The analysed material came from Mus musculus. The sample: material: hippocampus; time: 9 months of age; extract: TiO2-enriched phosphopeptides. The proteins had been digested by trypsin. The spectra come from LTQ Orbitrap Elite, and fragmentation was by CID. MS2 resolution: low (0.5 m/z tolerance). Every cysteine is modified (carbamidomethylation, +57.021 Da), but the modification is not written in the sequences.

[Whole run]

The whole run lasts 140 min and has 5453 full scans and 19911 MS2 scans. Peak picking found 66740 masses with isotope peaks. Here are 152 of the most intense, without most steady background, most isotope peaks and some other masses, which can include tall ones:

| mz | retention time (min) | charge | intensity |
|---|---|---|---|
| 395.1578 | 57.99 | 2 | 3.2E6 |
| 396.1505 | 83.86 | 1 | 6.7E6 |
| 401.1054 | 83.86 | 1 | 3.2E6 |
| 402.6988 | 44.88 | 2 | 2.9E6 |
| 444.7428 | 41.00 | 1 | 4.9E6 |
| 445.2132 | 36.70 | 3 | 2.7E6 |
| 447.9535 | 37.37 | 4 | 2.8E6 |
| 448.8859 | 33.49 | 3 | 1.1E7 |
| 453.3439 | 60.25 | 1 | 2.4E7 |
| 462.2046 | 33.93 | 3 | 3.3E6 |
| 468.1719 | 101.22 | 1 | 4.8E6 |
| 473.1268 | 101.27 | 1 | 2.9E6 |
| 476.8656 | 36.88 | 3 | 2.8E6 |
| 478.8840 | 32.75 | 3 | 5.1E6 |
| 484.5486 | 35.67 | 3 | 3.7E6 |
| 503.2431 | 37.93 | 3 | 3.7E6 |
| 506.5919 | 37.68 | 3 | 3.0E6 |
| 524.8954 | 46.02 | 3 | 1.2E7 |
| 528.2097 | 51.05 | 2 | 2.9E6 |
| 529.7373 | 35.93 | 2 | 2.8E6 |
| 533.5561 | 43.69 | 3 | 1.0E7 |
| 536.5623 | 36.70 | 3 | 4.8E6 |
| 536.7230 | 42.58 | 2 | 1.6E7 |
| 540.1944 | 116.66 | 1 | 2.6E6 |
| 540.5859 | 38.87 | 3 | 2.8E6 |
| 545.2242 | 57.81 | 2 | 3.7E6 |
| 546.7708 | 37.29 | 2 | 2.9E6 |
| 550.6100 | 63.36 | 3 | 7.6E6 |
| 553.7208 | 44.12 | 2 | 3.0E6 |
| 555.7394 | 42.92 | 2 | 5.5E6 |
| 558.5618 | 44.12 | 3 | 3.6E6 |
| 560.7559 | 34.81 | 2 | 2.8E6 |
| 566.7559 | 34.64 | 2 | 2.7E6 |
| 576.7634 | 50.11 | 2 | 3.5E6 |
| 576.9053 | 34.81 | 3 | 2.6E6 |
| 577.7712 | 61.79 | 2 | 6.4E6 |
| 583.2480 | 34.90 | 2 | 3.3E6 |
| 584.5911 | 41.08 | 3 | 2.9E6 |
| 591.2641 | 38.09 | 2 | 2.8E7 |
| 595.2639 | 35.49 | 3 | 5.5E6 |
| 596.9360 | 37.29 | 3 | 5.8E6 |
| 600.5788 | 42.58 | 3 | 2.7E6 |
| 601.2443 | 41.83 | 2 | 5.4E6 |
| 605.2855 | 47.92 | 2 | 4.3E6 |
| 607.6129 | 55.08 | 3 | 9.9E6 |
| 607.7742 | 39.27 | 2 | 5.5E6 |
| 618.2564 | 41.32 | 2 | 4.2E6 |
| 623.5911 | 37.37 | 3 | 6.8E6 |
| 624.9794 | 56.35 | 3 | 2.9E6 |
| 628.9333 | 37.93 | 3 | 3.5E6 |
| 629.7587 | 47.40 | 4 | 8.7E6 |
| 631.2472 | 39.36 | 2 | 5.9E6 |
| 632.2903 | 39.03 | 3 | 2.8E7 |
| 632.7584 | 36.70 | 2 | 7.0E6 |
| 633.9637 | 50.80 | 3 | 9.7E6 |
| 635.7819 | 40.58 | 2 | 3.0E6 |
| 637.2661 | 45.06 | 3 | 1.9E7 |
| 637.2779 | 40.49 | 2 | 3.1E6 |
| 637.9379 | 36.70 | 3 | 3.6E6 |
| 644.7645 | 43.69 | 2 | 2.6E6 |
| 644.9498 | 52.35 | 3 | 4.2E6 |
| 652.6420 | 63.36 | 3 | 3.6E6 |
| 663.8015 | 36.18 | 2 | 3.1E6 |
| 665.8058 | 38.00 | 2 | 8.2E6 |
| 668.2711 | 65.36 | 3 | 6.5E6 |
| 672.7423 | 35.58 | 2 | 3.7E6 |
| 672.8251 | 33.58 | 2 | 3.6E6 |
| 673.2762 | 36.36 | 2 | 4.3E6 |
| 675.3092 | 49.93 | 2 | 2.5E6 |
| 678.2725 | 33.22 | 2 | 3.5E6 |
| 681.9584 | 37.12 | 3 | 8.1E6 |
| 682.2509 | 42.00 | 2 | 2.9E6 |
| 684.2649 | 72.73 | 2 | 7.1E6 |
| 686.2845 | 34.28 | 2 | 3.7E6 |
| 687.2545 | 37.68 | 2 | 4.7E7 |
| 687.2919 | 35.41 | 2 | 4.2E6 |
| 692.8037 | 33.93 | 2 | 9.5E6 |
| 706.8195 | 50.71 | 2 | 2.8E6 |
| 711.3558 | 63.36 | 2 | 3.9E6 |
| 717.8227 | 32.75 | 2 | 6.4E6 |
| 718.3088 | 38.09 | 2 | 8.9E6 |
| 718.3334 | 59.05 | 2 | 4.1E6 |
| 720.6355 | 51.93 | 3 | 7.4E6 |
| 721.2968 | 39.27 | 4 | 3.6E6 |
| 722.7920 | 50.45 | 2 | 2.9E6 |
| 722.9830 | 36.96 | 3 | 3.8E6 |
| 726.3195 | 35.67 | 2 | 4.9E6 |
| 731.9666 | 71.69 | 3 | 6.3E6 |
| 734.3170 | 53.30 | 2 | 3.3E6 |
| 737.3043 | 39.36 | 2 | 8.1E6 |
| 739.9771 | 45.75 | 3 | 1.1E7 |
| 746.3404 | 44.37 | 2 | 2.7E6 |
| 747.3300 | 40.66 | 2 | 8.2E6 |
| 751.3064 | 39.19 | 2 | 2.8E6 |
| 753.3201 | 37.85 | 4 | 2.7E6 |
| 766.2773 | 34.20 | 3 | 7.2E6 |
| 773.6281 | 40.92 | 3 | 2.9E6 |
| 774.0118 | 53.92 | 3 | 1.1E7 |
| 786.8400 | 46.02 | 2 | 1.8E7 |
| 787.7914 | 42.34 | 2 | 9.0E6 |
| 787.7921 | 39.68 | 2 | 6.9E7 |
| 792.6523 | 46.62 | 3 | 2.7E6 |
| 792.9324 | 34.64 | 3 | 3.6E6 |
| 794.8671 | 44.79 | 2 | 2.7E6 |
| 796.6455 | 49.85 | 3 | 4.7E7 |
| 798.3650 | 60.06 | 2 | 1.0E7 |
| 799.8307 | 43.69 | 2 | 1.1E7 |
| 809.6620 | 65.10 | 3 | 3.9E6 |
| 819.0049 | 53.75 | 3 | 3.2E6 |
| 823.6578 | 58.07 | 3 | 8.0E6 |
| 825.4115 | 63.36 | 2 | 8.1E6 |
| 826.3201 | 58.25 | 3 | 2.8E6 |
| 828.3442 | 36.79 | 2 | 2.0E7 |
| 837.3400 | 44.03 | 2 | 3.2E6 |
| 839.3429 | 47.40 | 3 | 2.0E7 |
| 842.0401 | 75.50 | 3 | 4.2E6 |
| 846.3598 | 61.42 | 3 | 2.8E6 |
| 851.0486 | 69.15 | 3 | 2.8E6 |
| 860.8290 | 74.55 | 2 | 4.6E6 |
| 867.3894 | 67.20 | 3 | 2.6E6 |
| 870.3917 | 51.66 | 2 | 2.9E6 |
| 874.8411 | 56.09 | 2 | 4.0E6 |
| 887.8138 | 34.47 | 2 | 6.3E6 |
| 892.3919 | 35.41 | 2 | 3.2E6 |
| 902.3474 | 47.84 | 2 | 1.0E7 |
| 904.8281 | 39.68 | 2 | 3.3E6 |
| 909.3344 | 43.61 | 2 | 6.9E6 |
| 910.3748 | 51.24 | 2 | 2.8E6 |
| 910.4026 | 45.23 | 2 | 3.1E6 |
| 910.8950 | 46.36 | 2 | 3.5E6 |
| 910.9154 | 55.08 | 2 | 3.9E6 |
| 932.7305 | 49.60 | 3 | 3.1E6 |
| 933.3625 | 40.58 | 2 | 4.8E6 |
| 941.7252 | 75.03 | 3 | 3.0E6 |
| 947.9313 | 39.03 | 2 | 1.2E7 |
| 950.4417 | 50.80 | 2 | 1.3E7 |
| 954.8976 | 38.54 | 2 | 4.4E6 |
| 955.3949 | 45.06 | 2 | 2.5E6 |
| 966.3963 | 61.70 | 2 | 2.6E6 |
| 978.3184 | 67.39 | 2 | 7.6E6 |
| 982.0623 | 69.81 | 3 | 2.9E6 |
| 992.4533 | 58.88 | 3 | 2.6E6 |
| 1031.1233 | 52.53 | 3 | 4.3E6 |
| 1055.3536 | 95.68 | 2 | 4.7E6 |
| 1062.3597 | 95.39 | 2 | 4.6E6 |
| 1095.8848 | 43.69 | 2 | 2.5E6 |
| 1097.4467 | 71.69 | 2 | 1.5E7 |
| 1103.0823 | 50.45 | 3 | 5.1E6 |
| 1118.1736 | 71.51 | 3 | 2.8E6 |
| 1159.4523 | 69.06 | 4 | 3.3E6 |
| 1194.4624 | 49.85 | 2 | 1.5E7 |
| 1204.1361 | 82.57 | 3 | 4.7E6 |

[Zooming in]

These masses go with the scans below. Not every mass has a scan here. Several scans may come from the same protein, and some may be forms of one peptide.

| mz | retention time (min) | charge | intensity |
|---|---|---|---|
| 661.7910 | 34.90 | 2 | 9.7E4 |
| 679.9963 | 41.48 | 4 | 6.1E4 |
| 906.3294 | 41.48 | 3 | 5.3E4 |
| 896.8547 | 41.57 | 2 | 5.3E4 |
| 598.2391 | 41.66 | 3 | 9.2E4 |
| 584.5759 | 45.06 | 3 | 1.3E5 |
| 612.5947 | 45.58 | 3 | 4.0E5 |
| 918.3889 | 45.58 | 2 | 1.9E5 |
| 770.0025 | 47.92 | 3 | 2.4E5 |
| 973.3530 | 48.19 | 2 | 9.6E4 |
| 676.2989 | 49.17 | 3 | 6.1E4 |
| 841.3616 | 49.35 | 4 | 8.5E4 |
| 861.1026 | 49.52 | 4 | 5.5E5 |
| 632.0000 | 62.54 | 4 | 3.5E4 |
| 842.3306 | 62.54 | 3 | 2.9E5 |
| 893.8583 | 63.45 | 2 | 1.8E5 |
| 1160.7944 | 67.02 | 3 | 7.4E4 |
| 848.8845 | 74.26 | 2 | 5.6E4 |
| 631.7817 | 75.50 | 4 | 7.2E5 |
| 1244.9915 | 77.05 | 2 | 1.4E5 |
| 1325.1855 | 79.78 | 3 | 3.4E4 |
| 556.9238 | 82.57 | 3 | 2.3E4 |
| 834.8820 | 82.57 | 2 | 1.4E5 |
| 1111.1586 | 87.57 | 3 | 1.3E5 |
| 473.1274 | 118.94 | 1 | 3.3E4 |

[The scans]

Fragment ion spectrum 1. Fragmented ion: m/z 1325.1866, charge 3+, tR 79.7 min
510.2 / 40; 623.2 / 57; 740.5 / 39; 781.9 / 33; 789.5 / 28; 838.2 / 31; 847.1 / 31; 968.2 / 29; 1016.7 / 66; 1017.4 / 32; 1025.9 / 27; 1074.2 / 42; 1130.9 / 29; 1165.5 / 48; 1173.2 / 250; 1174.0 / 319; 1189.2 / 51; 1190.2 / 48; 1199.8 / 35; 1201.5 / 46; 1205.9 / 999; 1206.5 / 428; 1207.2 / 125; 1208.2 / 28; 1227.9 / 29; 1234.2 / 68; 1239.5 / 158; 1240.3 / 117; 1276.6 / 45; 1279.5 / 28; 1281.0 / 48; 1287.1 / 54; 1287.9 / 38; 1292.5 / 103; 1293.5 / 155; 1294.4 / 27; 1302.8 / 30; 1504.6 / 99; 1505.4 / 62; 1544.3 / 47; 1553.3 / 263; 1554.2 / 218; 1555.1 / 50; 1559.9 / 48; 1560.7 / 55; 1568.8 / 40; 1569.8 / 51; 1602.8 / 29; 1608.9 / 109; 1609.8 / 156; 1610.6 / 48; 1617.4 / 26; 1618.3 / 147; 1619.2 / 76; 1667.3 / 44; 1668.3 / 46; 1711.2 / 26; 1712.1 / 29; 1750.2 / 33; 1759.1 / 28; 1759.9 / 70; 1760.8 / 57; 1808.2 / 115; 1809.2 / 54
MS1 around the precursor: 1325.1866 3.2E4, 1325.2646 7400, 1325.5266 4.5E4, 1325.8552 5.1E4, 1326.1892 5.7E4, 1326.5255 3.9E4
Ion assignments: 1560.7 y12, 1016.7 y17^2, 1074.2 y18^2 +D, 1189.2 y20^2 +TE, 1504.6 y25^2, 1553.3 y26^2 +P, 1667.3 y28^2 +VE, 1808.2 y31^2 +PPS, 1205.9 y31^3, 1239.5 y32^3 +T, 740.5 b7, 1207.2 b22^2, 1276.6 y11-H3PO4, 789.5 y13-H3PO4^2, 847.1 y14-H3PO4^2, 1568.8 y27-H3PO4^2, 1608.9 y27-H2O^2, 1173.2 y30^3 or y31-H3PO4^3, 1206.5 b11-H2O or y32-H3PO4^3, 1292.5 prec-H3PO4^3
Ranked matches:
* EETPPSVEPEEEEDTEDAGLDDWEAMAS(+79.97)DEEREK | 90%
Protein: Eukaryotic translation initiation factor 5B (Eif5b, Q05D44)

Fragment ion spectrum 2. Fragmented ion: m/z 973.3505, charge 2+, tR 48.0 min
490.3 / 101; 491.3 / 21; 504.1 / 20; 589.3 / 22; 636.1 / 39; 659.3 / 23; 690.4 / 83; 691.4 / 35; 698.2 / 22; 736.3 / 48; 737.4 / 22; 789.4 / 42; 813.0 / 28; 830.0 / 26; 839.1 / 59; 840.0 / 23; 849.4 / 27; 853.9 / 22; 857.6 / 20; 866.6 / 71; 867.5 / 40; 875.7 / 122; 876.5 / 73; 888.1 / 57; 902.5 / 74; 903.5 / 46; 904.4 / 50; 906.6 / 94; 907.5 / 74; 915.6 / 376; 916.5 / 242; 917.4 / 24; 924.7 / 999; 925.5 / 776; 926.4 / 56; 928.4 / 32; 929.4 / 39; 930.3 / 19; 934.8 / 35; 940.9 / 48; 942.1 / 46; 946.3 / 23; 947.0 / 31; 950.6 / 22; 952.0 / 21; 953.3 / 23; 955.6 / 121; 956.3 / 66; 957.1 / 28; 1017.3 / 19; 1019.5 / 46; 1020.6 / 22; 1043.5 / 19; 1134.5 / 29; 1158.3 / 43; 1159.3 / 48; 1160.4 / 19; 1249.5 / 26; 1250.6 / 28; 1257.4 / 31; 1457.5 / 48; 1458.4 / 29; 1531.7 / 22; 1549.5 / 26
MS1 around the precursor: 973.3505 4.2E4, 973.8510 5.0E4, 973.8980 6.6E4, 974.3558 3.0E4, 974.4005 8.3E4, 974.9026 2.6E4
Ion assignments: 504.1 y4, 929.4 y7 +S(+79.97)EE, 1158.3 y9 +ND, 1549.5 y12 +FDE, 659.3 b5, 1017.3 b8 +END, 946.3 y8-H3PO4, 1531.7 y12-H2O, 690.4 b6-H3PO4, 1457.5 b12-H3PO4, 924.7 prec-H3PO4^2, 691.4 b6-H3PO4+i, 930.3 y7+i, 1458.4 b12-H3PO4+i
Ranked matches:
* KTS(+79.97)FDENDS(+79.97)EELEDK | 60%
* KT(+79.97)SFDENDS(+79.97)EELEDK | 40%
The site of the modification is ambiguous.
Protein: Eukaryotic translation initiation factor 5B (Eif5b, Q05D44)

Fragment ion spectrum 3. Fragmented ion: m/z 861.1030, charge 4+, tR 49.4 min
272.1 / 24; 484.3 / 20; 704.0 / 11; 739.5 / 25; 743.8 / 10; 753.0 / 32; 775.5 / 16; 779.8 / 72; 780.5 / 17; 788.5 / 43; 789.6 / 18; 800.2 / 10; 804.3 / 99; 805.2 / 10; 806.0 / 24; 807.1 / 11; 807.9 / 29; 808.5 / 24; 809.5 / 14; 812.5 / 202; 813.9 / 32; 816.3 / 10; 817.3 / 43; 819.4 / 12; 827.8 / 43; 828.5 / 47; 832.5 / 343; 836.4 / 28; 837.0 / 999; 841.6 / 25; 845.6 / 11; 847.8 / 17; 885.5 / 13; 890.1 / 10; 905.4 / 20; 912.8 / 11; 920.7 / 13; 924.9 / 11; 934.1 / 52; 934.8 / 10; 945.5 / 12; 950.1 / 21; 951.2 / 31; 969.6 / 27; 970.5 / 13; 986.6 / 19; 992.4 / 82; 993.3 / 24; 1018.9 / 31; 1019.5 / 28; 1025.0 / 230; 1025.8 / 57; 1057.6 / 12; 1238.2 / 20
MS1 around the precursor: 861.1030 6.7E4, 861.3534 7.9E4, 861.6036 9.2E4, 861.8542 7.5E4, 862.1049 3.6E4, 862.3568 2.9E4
Ion assignments: 272.1 y2 +PR, 484.3 y8^2, 788.5 y21^3, 808.5 b7, 1238.2 b22^2, 812.5 y7-H3PO4, 817.3 y14-H3PO4^2, 905.4 b8-H2O, 934.1 b18-H3PO4^2, 1025.0 y19-H3PO4^2 or b28-H3PO4^3, 837.0 prec-H3PO4^4, 809.5 b7+i
Ranked matches:
* LDHELSLDRESEAGTGSS(+79.97)EHEDGEREGS(+79.97)PR | 30%
* LDHELSLDRESEAGTGS(+79.97)SEHEDGEREGS(+79.97)PR | 25%
* LDHELS(+79.97)LDRESEAGTGSSEHEDGEREGS(+79.97)PR | 15%
* LDHELSLDRES(+79.97)EAGTGSSEHEDGEREGS(+79.97)PR | 15%
* something unlisted | 15%
The site of the modification is ambiguous.
Protein: DmX-like protein 2 (Dmxl2, Q8BPN8)

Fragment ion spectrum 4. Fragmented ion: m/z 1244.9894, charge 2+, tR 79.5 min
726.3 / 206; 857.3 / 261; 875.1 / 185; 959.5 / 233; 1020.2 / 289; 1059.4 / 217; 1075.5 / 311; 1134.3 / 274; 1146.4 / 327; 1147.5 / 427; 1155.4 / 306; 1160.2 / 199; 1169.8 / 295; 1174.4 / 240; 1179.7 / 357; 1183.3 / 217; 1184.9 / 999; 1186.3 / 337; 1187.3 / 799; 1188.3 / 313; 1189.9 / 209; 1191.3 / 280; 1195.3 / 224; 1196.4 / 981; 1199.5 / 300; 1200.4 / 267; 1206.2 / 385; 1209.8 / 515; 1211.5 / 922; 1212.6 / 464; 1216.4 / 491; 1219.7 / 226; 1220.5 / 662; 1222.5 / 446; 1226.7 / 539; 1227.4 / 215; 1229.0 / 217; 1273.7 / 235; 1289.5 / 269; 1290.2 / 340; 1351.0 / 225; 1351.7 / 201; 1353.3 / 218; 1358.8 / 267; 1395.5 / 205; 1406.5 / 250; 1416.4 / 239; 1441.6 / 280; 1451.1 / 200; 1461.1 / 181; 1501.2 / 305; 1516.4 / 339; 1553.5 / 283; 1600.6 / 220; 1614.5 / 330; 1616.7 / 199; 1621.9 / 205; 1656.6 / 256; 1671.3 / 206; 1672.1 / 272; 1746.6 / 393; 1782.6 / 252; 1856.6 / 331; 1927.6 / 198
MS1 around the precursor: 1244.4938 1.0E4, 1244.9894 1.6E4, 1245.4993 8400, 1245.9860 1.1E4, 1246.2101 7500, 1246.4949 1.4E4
Ion assignments: 1134.3 y12, 1746.6 y17, 1227.4 b10, 1656.6 b14, 1856.6 b16 +AE, 1927.6 b17 +A, 1059.4 y11-H2O, 726.3 b6-NH3, 1395.5 b12-NH3, 1199.5 a10, 1196.4 prec-H3PO4^2
Ranked matches:
* DNLTLWTSDT(+79.97)QGDEAEAGEGGEN | 50%
* DNLTLWTS(+79.97)DTQGDEAEAGEGGEN | 25%
* DNLTLWT(+79.97)SDTQGDEAEAGEGGEN | 10%
* something unlisted | 15%
The site of the modification is ambiguous.
Protein: 14-3-3 protein zeta/delta (Ywhaz, P63101)

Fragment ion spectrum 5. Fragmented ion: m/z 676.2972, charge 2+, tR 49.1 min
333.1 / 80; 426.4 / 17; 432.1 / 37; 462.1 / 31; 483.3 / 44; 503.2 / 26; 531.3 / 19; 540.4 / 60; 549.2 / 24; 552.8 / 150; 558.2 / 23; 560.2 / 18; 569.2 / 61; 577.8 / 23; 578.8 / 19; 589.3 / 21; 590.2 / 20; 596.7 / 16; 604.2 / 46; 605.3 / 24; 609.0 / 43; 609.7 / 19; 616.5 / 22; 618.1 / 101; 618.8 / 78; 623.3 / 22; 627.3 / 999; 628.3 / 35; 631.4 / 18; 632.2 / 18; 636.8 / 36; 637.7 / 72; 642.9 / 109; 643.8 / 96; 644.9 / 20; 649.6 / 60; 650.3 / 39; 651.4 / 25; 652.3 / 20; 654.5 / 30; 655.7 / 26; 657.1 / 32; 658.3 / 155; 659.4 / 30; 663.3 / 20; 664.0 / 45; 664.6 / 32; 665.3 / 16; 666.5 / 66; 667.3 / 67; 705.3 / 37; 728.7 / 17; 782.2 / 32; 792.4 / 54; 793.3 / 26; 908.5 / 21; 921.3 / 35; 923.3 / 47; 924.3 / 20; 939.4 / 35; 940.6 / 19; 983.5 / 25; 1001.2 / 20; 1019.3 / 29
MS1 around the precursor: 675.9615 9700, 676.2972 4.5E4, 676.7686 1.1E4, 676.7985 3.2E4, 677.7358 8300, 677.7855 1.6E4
Ion assignments: 333.1 y3 +SAR, 432.1 y4 +V, 503.2 y5 +A, 604.2 y6 +T, 705.3 y7 +T, 792.4 y8 +S, 939.4 y9 +F, 1019.3 b10, 462.1 b5-H3PO4, 549.2 b6-H3PO4, 650.3 b7-H3PO4, 627.3 prec-H3PO4^2, 793.3 y8+i
Ranked matches:
* SSAS(+79.97)FSTTAVSAR | 90%
* S(+79.97)SASFSTTAVSAR | 5%
The site of the modification is ambiguous.
Protein: Syntaxin-binding protein 1 (Stxbp1, O08599)

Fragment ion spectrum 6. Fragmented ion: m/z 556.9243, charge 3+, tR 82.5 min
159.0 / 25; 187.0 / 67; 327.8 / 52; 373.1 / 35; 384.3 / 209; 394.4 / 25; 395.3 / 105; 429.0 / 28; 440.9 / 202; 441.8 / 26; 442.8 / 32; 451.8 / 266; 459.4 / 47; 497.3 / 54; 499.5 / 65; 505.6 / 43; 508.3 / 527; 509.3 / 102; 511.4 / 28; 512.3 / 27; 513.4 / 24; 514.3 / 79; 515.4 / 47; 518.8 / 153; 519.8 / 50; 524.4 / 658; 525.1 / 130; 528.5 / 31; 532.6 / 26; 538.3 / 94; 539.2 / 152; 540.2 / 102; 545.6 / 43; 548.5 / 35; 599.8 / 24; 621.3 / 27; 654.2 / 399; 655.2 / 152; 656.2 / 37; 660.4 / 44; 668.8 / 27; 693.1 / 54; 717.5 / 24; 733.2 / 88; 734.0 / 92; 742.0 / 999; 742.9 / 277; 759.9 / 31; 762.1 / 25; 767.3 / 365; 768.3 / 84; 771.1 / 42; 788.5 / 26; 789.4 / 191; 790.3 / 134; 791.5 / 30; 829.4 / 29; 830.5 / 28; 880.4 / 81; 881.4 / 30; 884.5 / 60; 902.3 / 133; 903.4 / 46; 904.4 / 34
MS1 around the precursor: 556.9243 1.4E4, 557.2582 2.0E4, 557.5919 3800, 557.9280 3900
Ion assignments: 540.2 y4, 654.2 y5 +N, 767.3 y6 +L, 384.3 y6^2, 880.4 y7 +I, 440.9 y7^2, 742.0 y11^2, 497.3 b4, 660.4 b5 +Y, 789.4 b6 +E, 395.3 b6^2, 902.3 b7 +I, 451.8 b7^2, 508.3 b8^2 +L, 599.8 b10-H3PO4^2, 524.4 prec-H3PO4^3, 655.2 y5+i, 768.3 y6+i, 881.4 y7+i, 903.4 b7+i
Ranked matches:
* SVFYYEILNS(+79.97)PEK | 99%
Protein: 14-3-3 protein zeta/delta (Ywhaz, P63101) (or a close relative)

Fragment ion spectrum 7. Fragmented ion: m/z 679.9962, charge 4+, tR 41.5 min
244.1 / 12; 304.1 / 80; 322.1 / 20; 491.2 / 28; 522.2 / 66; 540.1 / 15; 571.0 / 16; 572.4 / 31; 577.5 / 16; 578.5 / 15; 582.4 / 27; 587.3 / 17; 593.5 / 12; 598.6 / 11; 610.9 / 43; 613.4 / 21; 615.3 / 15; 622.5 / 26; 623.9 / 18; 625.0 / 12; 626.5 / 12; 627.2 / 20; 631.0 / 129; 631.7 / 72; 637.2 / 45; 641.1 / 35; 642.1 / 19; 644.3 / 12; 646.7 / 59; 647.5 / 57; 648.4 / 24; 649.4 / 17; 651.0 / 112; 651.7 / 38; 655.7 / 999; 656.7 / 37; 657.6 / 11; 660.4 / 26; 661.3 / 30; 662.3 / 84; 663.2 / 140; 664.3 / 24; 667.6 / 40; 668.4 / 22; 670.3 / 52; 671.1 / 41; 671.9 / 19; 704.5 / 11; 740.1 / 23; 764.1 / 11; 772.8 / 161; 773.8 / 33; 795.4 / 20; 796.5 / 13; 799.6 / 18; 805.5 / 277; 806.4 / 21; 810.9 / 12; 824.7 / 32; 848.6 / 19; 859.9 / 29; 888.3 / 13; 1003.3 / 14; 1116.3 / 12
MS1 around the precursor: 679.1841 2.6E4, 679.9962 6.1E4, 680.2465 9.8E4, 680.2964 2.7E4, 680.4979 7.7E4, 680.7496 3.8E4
Ion assignments: 304.1 y2 +ER, 622.5 y9^2, 859.9 b14^2, 805.5 b19^3, 772.8 b19-H3PO4^3, 655.7 prec-H3PO4^4
Ranked matches:
* (-17.03)-QLDHES(+79.97)DDADREDEERS(+79.97)QDER | 90%
Protein: DmX-like protein 2 (Dmxl2, Q8BPN8)

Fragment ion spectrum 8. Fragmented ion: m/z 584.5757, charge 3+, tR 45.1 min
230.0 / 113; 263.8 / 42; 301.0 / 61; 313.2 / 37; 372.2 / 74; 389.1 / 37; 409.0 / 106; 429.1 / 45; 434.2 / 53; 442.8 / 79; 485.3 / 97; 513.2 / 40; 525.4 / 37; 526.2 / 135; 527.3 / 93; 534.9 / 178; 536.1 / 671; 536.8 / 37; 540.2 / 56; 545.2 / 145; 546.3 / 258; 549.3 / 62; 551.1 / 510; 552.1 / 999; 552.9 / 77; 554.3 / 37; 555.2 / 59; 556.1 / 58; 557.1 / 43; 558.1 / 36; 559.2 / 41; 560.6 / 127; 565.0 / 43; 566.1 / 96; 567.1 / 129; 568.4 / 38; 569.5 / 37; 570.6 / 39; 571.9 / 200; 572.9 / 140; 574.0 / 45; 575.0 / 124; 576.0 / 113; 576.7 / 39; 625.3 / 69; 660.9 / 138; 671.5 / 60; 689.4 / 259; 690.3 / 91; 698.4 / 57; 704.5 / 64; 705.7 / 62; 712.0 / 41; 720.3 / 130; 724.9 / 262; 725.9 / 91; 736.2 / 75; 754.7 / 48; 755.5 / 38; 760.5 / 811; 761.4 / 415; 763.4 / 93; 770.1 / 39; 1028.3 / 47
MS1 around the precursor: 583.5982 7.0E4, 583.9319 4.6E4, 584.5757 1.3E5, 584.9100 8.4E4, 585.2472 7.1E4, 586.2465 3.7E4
Ion assignments: 625.3 y5, 671.5 y11^2, 1028.3 b8, 763.4 y13-H3PO4^2, 536.1 y13-H2O^3, 565.0 b10-H3PO4^2, 526.2 y4 or b4, 552.1 prec-H3PO4^3
Ranked matches:
* KDS(+79.97)DDEEEVVHVDR | 99%
Protein: Syntaxin-1B (Stx1b, P61264)

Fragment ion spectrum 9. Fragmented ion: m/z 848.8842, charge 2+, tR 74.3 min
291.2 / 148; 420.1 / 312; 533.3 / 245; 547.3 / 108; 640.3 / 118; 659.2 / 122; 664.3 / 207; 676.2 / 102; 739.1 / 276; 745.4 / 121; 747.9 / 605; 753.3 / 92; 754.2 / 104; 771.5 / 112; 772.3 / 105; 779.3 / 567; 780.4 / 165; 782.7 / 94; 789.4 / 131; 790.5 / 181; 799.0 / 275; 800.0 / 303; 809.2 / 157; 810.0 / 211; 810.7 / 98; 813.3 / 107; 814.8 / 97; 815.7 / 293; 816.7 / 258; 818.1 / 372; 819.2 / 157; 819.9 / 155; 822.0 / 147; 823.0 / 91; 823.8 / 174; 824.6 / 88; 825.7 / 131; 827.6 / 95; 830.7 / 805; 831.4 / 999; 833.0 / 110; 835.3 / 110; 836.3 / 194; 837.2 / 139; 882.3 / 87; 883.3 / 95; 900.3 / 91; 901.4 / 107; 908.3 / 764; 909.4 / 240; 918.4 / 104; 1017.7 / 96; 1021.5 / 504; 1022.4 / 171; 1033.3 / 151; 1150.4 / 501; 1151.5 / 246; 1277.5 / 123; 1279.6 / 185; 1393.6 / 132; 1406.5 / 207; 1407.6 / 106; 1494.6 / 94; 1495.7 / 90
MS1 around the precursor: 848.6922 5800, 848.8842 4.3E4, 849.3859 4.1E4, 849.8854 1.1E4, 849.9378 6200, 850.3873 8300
Ion assignments: 291.2 y3 +SGK, 420.1 y4 +E, 533.3 y5 +L, 664.3 y6 +M, 779.3 y7 +D, 908.3 y8 +E, 1021.5 y9 +L, 1150.4 y10 +E, 1279.6 y11 +E, 640.3 y11^2, 1393.6 y12 +N, 1494.6 y13 +T, 747.9 y13^2, 547.3 b5, 676.2 b6 +E, 789.4 b7 +L, 918.4 b8 +E, 1033.3 b9 +D, 1277.5 b11 +ML, 1406.5 b12 +E, 659.2 b6-NH3, 900.3 b8-H2O, 901.4 b8-NH3, 780.4 y7+i, 909.4 y8+i, 1022.4 y9+i, 1151.5 y10+i, 1407.6 b12+i, 1495.7 y13+i
Ranked matches:
* TTTNEELEDMLESGK | 99%
Protein: Syntaxin-1B (Stx1b, P61264)

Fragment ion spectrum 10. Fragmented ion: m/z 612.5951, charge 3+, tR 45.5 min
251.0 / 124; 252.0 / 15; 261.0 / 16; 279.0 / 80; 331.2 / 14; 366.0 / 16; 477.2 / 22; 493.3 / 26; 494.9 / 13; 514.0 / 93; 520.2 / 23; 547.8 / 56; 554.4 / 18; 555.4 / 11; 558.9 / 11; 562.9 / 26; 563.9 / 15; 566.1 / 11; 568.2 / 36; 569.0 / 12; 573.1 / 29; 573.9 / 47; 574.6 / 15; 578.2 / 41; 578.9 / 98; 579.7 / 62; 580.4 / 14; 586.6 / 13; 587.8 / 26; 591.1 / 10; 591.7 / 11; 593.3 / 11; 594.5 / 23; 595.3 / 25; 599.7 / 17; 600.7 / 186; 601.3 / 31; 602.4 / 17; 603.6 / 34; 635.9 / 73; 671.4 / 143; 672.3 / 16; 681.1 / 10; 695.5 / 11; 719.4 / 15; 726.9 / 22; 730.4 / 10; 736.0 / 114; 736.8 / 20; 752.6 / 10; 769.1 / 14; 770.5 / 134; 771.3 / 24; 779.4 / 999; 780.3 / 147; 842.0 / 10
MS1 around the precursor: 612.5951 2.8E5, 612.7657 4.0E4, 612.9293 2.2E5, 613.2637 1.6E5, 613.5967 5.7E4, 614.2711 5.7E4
Ion assignments: 493.3 y8^2, 635.9 y11^2 +DGL, 736.0 y13^2 +EA, 779.4 y14^2 +S, 279.0 b2 +DY, 595.3 y5-H2O, 770.5 y14-H2O^2, 514.0 y14-H2O^3, 477.2 b4-H2O, 251.0 a2, 671.4 y6-H3PO4 or y12^2
Ranked matches:
* DYSEADGLSERTT(+79.97)PSK | 65%
* DYSEADGLSERT(+79.97)TPSK | 15%
* DYSEADGLS(+79.97)ERTTPSK | 10%
* DYSEADGLSERTTPS(+79.97)K | 5%
The site of the modification is ambiguous.
Protein: Erythrocyte membrane protein band 4.1 like 1 (Epb41l1, E9PV14)

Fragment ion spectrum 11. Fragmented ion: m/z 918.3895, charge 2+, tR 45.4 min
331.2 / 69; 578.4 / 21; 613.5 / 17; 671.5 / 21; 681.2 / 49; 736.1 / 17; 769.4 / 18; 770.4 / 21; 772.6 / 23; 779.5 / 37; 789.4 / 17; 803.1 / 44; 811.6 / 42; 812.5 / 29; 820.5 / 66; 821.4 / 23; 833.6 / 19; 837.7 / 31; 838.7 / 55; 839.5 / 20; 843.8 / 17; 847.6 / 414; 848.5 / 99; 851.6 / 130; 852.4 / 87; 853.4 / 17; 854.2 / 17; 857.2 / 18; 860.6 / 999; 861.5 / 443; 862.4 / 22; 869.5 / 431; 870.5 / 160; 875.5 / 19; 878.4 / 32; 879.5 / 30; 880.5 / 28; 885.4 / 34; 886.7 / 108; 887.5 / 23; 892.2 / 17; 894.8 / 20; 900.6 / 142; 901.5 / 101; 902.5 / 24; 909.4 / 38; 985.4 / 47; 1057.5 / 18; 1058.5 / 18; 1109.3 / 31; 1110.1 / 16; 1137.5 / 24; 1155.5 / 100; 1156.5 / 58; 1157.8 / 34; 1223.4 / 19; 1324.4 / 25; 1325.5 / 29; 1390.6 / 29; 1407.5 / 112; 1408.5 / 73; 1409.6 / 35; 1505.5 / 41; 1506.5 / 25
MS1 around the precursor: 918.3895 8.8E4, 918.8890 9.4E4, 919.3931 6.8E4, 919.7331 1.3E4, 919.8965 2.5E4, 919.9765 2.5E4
Ion assignments: 331.2 y3 +PSK, 769.4 y6 +RTT(+79.97), 985.4 y8 +SE, 1155.5 y10 +GL, 578.4 y10^2, 779.5 y14^2, 860.6 y15^2 +Y, 681.2 b6, 1505.5 b13, 1057.5 y10-H3PO4, 1137.5 y10-H2O, 1407.5 b13-H3PO4, 869.5 prec-H3PO4^2, 909.4 prec-H2O^2, 1156.5 y10+i, 1408.5 b13-H3PO4+i, 1506.5 b13+i
Ranked matches:
* DYSEADGLSERTT(+79.97)PSK | 90%
* DYSEADGLSERT(+79.97)TPSK | 10%
The site of the modification is ambiguous.
Protein: Erythrocyte membrane protein band 4.1 like 1 (Epb41l1, E9PV14)

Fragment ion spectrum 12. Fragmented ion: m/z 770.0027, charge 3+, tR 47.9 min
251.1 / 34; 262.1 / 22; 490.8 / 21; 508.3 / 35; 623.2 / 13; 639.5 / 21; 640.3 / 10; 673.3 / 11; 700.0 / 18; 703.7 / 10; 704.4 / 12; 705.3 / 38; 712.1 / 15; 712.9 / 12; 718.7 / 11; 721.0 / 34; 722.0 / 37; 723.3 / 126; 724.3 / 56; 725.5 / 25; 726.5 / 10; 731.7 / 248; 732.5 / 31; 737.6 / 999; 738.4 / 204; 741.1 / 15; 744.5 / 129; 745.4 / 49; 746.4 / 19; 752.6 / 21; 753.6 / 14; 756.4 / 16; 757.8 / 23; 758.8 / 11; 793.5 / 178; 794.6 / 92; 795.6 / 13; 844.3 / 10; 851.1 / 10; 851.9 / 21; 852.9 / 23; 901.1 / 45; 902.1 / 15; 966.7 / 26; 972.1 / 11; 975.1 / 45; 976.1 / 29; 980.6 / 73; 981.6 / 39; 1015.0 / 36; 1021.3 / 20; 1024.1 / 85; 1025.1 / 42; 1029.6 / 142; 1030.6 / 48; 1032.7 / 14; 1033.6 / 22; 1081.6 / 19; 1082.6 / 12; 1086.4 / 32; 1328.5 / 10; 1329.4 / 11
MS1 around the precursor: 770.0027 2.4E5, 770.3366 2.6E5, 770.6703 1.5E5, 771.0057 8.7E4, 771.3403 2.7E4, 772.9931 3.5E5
Ion assignments: 262.1 y2 +DK, 508.3 y4 +MD, 793.5 y13^2, 1029.6 y17^2, 1086.4 y18^2 +L, 251.1 b2 +HL, 723.3 b6, 490.8 b8^2 +TR, 639.5 b11^2 +PAE, 901.1 b15^2, 966.7 b16^2 +M, 1024.1 b17^2 +D, 744.5 y13-H3PO4^2, 705.3 b6-H2O, 851.9 b15-H3PO4^2, 975.1 b17-H3PO4^2, 1015.0 b17-H2O^2, 737.6 prec-H3PO4^3, 724.3 b6+i
Ranked matches:
* HLTQQDTRPAEQS(+79.97)LDMDDK | 98%
Protein: Erythrocyte membrane protein band 4.1 like 1 (Epb41l1, E9PV14)

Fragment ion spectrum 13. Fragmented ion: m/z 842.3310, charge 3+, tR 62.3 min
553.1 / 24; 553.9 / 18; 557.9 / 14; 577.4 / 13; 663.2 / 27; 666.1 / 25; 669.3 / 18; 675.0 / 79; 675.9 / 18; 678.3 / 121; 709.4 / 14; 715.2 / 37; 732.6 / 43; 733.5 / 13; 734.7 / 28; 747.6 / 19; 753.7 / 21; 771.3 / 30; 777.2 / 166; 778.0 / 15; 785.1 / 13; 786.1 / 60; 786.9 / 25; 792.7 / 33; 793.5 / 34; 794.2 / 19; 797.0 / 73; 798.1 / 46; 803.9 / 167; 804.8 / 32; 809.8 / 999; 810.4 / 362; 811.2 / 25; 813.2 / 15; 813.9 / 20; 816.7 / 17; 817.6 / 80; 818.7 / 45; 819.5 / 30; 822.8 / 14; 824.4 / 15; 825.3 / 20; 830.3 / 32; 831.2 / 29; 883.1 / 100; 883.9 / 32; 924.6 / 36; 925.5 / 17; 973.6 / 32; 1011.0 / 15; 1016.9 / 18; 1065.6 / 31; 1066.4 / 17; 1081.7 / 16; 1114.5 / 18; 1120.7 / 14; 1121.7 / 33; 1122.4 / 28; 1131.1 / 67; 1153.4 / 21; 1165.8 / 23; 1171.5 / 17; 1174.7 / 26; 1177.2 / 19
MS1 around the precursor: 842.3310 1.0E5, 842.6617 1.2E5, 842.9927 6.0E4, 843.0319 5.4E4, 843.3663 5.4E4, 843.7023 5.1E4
Ion assignments: 675.0 y11^2, 732.6 y12^2 +D, 797.0 y13^2 +E, 883.1 y15^2 +GD, 973.6 y16^2 +T(+79.97), 924.6 y16-H3PO4^2, 1065.6 y18-H3PO4^2, 663.2 b6-H3PO4, 809.8 prec-H3PO4^3
Ranked matches:
* APES(+79.97)DT(+79.97)GDEDQDQERDAVFLK | 99%
Protein: Erythrocyte membrane protein band 4.1 like 1 (Epb41l1, E9PV14)

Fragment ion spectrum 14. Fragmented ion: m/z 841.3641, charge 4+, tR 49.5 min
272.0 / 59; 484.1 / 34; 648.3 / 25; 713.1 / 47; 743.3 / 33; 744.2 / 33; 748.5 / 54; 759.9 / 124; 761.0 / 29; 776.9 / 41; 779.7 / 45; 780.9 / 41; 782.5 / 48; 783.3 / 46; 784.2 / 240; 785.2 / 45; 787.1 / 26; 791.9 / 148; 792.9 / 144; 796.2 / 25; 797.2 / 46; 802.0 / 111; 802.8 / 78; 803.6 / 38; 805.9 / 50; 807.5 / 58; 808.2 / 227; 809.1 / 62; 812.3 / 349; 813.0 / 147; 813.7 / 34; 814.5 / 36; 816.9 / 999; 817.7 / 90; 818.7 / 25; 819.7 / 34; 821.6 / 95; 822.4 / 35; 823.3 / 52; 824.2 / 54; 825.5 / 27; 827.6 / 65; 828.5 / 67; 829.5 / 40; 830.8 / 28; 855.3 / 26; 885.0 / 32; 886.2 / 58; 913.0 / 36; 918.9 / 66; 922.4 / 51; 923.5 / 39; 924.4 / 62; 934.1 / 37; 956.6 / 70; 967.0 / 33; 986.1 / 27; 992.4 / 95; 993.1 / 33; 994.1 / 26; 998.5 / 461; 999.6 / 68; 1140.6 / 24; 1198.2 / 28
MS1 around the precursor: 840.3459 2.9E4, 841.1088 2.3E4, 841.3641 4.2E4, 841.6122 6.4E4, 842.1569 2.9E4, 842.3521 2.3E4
Ion assignments: 827.6 b15^2, 1140.6 b21^2, 1198.2 b22^2 +D, 805.9 y15-H3PO4^2, 885.0 y17-H3PO4^2, 812.3 y7-H3PO4 or b23-H2O^3, 998.5 b19-H2O^2 or b28-H3PO4^3, 816.9 prec-H3PO4^4
Ranked matches:
* LDHELSLDRESEAGTGSSEHEDGEREGS(+79.97)PR as its M+1 isotope | 95%
Protein: DmX-like protein 2 (Dmxl2, Q8BPN8)

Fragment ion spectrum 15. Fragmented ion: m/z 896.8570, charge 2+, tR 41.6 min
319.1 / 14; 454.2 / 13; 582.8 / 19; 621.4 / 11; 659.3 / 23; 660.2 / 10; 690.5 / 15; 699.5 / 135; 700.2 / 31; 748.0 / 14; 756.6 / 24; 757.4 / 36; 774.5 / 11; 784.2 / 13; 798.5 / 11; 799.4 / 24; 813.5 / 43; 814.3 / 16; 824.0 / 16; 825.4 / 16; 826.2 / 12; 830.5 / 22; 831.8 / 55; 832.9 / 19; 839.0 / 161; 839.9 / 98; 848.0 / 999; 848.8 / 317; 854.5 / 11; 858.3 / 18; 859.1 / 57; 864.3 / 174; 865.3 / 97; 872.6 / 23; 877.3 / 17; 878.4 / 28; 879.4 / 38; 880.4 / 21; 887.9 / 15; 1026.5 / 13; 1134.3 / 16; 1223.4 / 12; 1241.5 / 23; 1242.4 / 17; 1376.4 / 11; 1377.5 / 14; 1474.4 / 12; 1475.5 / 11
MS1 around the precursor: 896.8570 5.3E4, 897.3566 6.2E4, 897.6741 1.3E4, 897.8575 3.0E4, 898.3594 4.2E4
Ion assignments: 659.3 y7, 1241.5 y12, 699.5 y14^2 +GV, 813.5 y16^2 +LD, 454.2 b5-H3PO4, 864.3 b8-H2O, 848.0 prec-H3PO4^2, 660.2 y7+i, 1242.4 y12+i
Ranked matches:
* S(+79.97)LDGVSENHDAGPDGDK | 99%
Protein: a variant or close relative of Erythrocyte membrane protein band 4.1 like 1 (Epb41l1, E9PV14)

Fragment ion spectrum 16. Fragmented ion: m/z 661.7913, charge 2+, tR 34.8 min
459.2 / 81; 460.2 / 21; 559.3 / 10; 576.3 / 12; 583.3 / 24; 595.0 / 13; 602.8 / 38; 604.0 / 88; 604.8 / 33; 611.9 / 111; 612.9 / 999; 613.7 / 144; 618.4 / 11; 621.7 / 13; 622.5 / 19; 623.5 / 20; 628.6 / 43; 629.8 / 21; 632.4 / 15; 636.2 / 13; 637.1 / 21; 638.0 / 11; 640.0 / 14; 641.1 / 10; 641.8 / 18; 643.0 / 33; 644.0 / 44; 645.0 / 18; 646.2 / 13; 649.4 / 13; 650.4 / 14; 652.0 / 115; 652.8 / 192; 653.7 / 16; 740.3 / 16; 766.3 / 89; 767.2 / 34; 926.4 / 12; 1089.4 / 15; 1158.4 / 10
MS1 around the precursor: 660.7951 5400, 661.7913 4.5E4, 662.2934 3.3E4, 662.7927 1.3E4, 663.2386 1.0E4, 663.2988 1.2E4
Ion assignments: 459.2 y4, 583.3 b5, 766.3 b8-H3PO4, 612.9 prec-H3PO4^2, 652.8 prec-H2O^2, 460.2 y4+i, 767.2 b8-H3PO4+i
Ranked matches:
* (-17.03)-QRESVGGS(+79.97)PQSK | 90%
Protein: Dematin (Dmtn, Q9WV69)

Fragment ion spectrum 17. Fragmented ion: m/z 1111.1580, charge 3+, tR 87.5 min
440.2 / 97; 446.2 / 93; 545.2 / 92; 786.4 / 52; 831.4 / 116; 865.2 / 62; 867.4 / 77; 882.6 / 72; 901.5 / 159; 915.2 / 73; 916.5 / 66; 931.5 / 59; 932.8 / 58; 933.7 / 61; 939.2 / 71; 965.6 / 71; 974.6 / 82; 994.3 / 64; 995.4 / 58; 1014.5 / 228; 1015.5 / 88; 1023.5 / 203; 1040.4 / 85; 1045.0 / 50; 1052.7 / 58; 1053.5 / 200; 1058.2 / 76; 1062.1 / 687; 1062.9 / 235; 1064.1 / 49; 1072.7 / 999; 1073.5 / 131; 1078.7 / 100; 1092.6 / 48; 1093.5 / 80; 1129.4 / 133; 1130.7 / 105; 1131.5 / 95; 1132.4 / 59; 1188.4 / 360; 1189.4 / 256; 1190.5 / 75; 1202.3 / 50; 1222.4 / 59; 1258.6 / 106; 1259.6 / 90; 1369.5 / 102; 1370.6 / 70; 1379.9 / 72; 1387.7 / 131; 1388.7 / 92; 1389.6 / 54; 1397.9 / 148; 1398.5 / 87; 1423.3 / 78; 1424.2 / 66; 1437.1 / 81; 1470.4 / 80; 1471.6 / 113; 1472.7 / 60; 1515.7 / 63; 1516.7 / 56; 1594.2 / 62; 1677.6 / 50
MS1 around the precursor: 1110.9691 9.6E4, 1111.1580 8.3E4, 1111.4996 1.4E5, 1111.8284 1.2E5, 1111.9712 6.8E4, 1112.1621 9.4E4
Ion assignments: 831.4 y7, 1188.4 y10 +PEM, 1369.5 y11 +T(+79.97), 1470.4 y12 +T, 1052.7 y17^2, 1397.9 y24^2, 916.5 b8, 931.5 b16^2, 1072.7 b18^2 +TT(+79.97), 1379.9 b23^2, 1437.1 b24^2 +L, 440.2 b4-H3PO4, 1130.7 b11-H3PO4, 1471.6 b13-NH3, 882.6 b16-H3PO4^2, 932.8 b17-H3PO4^2, 1023.5 b18-H3PO4^2, 1202.3 b21-H3PO4^2, 1387.7 b24-H3PO4^2, 1423.3 b25-H3PO4^2, 1078.7 prec-H3PO4^3, 1189.4 y10+i, 1370.6 y11+i, 1472.7 b13-NH3+i
Ranked matches:
* KLES(+79.97)PPPSTNPFLEDETT(+79.97)PEMEELALEK | 75%
* KLESPPPS(+79.97)TNPFLEDETT(+79.97)PEMEELALEK | 10%
* something unlisted | 15%
The site of the modification is ambiguous.
Protein: Vacuolar protein sorting-associated protein 53 homolog (Vps53, Q8CCB4), if the peptide is right

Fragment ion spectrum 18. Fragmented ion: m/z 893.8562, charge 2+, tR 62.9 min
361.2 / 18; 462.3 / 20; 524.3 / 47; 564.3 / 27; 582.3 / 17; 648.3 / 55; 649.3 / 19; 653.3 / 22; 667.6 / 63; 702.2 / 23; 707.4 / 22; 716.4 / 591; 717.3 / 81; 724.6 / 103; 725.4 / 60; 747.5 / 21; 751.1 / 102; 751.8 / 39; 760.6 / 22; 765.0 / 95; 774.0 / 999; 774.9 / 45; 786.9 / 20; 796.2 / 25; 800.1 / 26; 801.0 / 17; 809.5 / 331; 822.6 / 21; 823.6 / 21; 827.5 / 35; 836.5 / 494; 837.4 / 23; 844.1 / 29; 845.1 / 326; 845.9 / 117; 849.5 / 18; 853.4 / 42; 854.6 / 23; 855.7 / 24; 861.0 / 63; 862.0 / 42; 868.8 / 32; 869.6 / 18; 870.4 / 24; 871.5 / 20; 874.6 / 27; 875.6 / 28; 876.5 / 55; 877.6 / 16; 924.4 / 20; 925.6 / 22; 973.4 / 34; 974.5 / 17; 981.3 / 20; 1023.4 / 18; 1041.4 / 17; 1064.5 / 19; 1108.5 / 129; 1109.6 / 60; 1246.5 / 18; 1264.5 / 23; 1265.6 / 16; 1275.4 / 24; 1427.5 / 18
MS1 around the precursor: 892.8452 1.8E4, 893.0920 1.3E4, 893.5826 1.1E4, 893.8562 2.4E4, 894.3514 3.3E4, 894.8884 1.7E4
Ion assignments: 462.3 y4, 648.3 y5 +W, 747.5 y6 +V, 876.5 y7 +E, 973.4 y8 +P, 800.1 y13^2, 751.1 y13-H3PO4^2, 796.2 b7-H2O, 1041.4 b10-H3PO4, 1427.5 b13-H3PO4, 716.4 y12^2 or b7-H3PO4, 845.1 prec-H3PO4^2, 649.3 y5+i, 877.6 y7+i, 974.5 y8+i
Ranked matches:
* STS(+79.97)PPPS(+79.97)PEVWAESR | 90%
* S(+79.97)TSPPPS(+79.97)PEVWAESR | 10%
The site of the modification is ambiguous.
Protein: Dematin (Dmtn, Q9WV69)

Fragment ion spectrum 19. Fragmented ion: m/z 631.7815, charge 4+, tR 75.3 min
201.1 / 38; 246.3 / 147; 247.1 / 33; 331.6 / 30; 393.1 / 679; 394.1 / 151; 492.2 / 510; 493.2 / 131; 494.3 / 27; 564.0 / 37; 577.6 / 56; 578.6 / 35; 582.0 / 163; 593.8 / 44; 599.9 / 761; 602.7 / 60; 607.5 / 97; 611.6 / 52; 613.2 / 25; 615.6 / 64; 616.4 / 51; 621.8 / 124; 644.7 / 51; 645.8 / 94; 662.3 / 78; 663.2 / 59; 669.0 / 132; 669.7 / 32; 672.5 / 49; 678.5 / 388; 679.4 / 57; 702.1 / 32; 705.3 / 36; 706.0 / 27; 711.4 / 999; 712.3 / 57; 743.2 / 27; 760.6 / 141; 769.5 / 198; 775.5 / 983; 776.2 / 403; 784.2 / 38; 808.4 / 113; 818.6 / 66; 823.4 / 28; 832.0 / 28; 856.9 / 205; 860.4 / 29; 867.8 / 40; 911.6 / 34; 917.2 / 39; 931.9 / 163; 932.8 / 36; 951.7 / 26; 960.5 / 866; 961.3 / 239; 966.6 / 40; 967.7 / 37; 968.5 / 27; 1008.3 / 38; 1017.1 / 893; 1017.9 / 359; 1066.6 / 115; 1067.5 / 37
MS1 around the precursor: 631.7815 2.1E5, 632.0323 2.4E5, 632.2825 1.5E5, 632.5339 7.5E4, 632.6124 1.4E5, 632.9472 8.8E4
Ion assignments: 246.3 y2 +AR, 393.1 y3 +F, 492.2 y4 +V, 662.3 y6 +GL, 669.0 b11^2, 931.9 b15^2, 621.8 b15^3, 960.5 b16^2 +G, 1017.1 b17^2 +L, 678.5 b17^3, 1066.6 b18^2 +V, 711.4 b18^3, 808.4 y14-H2O^2, 818.6 b14-H3PO4^2, 911.6 b16-H3PO4^2, 645.8 b17-H3PO4^3, 607.5 prec-H3PO4^4, 394.1 y3+i, 493.2 y4+i
Ranked matches:
* S(+79.97)LPELDRDKSDSET(+79.97)EGLVFAR | 45%
* SLPELDRDKS(+79.97)DSET(+79.97)EGLVFAR | 25%
* S(+79.97)LPELDRDKSDS(+79.97)ETEGLVFAR | 10%
* SLPELDRDKS(+79.97)DS(+79.97)ETEGLVFAR | 5%
The site of the modification is ambiguous.
Protein: Erythrocyte membrane protein band 4.1 like 1 (Epb41l1, E9PV14)

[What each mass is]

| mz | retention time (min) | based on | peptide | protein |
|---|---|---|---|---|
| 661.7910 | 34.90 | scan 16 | (-17.03)-QRESVGGS(+79.97)PQSK | Dmtn |
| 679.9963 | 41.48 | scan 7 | (-17.03)-QLDHES(+79.97)DDADREDEERS(+79.97)QDER | Dmxl2 |
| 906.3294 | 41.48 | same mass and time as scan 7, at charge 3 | (-17.03)-QLDHES(+79.97)DDADREDEERS(+79.97)QDER | Dmxl2 |
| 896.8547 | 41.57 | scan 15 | S(+79.97)LDGVSENHDAGPDGDK | a variant or close relative of Epb41l1 |
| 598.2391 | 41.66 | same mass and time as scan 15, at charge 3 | S(+79.97)LDGVSENHDAGPDGDK | a variant or close relative of Epb41l1 |
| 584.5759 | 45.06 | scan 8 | KDS(+79.97)DDEEEVVHVDR | Stx1b |
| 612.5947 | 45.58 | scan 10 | DYSEADGLSERTT(+79.97)PSK (site uncertain) | Epb41l1 |
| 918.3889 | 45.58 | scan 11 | DYSEADGLSERTT(+79.97)PSK (site uncertain) | Epb41l1 |
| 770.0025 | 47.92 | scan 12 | HLTQQDTRPAEQS(+79.97)LDMDDK | Epb41l1 |
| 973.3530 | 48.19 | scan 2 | KTS(+79.97)FDENDS(+79.97)EELEDK (site uncertain) | Eif5b |
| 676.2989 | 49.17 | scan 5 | SSAS(+79.97)FSTTAVSAR (site uncertain) | Stxbp1 |
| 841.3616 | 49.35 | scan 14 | LDHELSLDRESEAGTGSSEHEDGEREGS(+79.97)PR as its M+1 isotope | Dmxl2 |
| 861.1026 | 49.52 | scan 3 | LDHELSLDRESEAGTGSS(+79.97)EHEDGEREGS(+79.97)PR (site uncertain) | Dmxl2 |
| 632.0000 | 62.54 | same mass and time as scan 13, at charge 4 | APES(+79.97)DT(+79.97)GDEDQDQERDAVFLK | Epb41l1 |
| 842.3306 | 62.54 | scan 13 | APES(+79.97)DT(+79.97)GDEDQDQERDAVFLK | Epb41l1 |
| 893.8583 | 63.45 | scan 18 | STS(+79.97)PPPS(+79.97)PEVWAESR (site uncertain) | Dmtn |
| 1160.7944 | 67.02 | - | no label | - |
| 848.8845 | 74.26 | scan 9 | TTTNEELEDMLESGK | Stx1b |
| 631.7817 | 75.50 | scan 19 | S(+79.97)LPELDRDKSDSET(+79.97)EGLVFAR (site uncertain) | Epb41l1 |
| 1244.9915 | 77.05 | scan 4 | DNLTLWTSDT(+79.97)QGDEAEAGEGGEN (site uncertain) | Ywhaz |
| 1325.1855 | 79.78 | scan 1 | EETPPSVEPEEEEDTEDAGLDDWEAMAS(+79.97)DEEREK | Eif5b |
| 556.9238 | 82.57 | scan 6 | SVFYYEILNS(+79.97)PEK | Ywhaz (or a close relative) |
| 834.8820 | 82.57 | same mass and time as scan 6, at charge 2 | SVFYYEILNS(+79.97)PEK | Ywhaz (or a close relative) |
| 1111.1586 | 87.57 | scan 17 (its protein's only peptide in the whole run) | KLES(+79.97)PPPSTNPFLEDETT(+79.97)PEMEELALEK (uncertain) | Vps53, if the peptide is right (rests on one peptide) |
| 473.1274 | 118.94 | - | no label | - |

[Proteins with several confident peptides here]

- Scans 1 and 2: 2 peptides of Eukaryotic translation initiation factor 5B (Eif5b, Q05D44). These scans cover residues 106-120 and 483-516 of its 1216 residues.
- Scans 3, 7 and 14: 2 peptides of DmX-like protein 2 (Dmxl2, Q8BPN8). These scans cover residues 418-438 and 446-475 of its 3032 residues.
- Scans 4 and 6: 2 peptides of 14-3-3 protein zeta/delta (Ywhaz, P63101). These scans cover residues 175-187 and 223-245 of its 245 residues. 1 of the peptides could also come from a close relative.
- Scans 8 and 9: 2 peptides of Syntaxin-1B (Stx1b, P61264). These scans cover residues 12-25 and 158-172 of its 288 residues.
- Scans 10, 11, 12, 13, 15 and 19: 5 peptides of Erythrocyte membrane protein band 4.1 like 1 (Epb41l1, E9PV14) or of its close relatives.
- Scans 16 and 18: 2 peptides of Dematin (Dmtn, Q9WV69). These scans cover residues 90-104 and 149-160 of its 405 residues.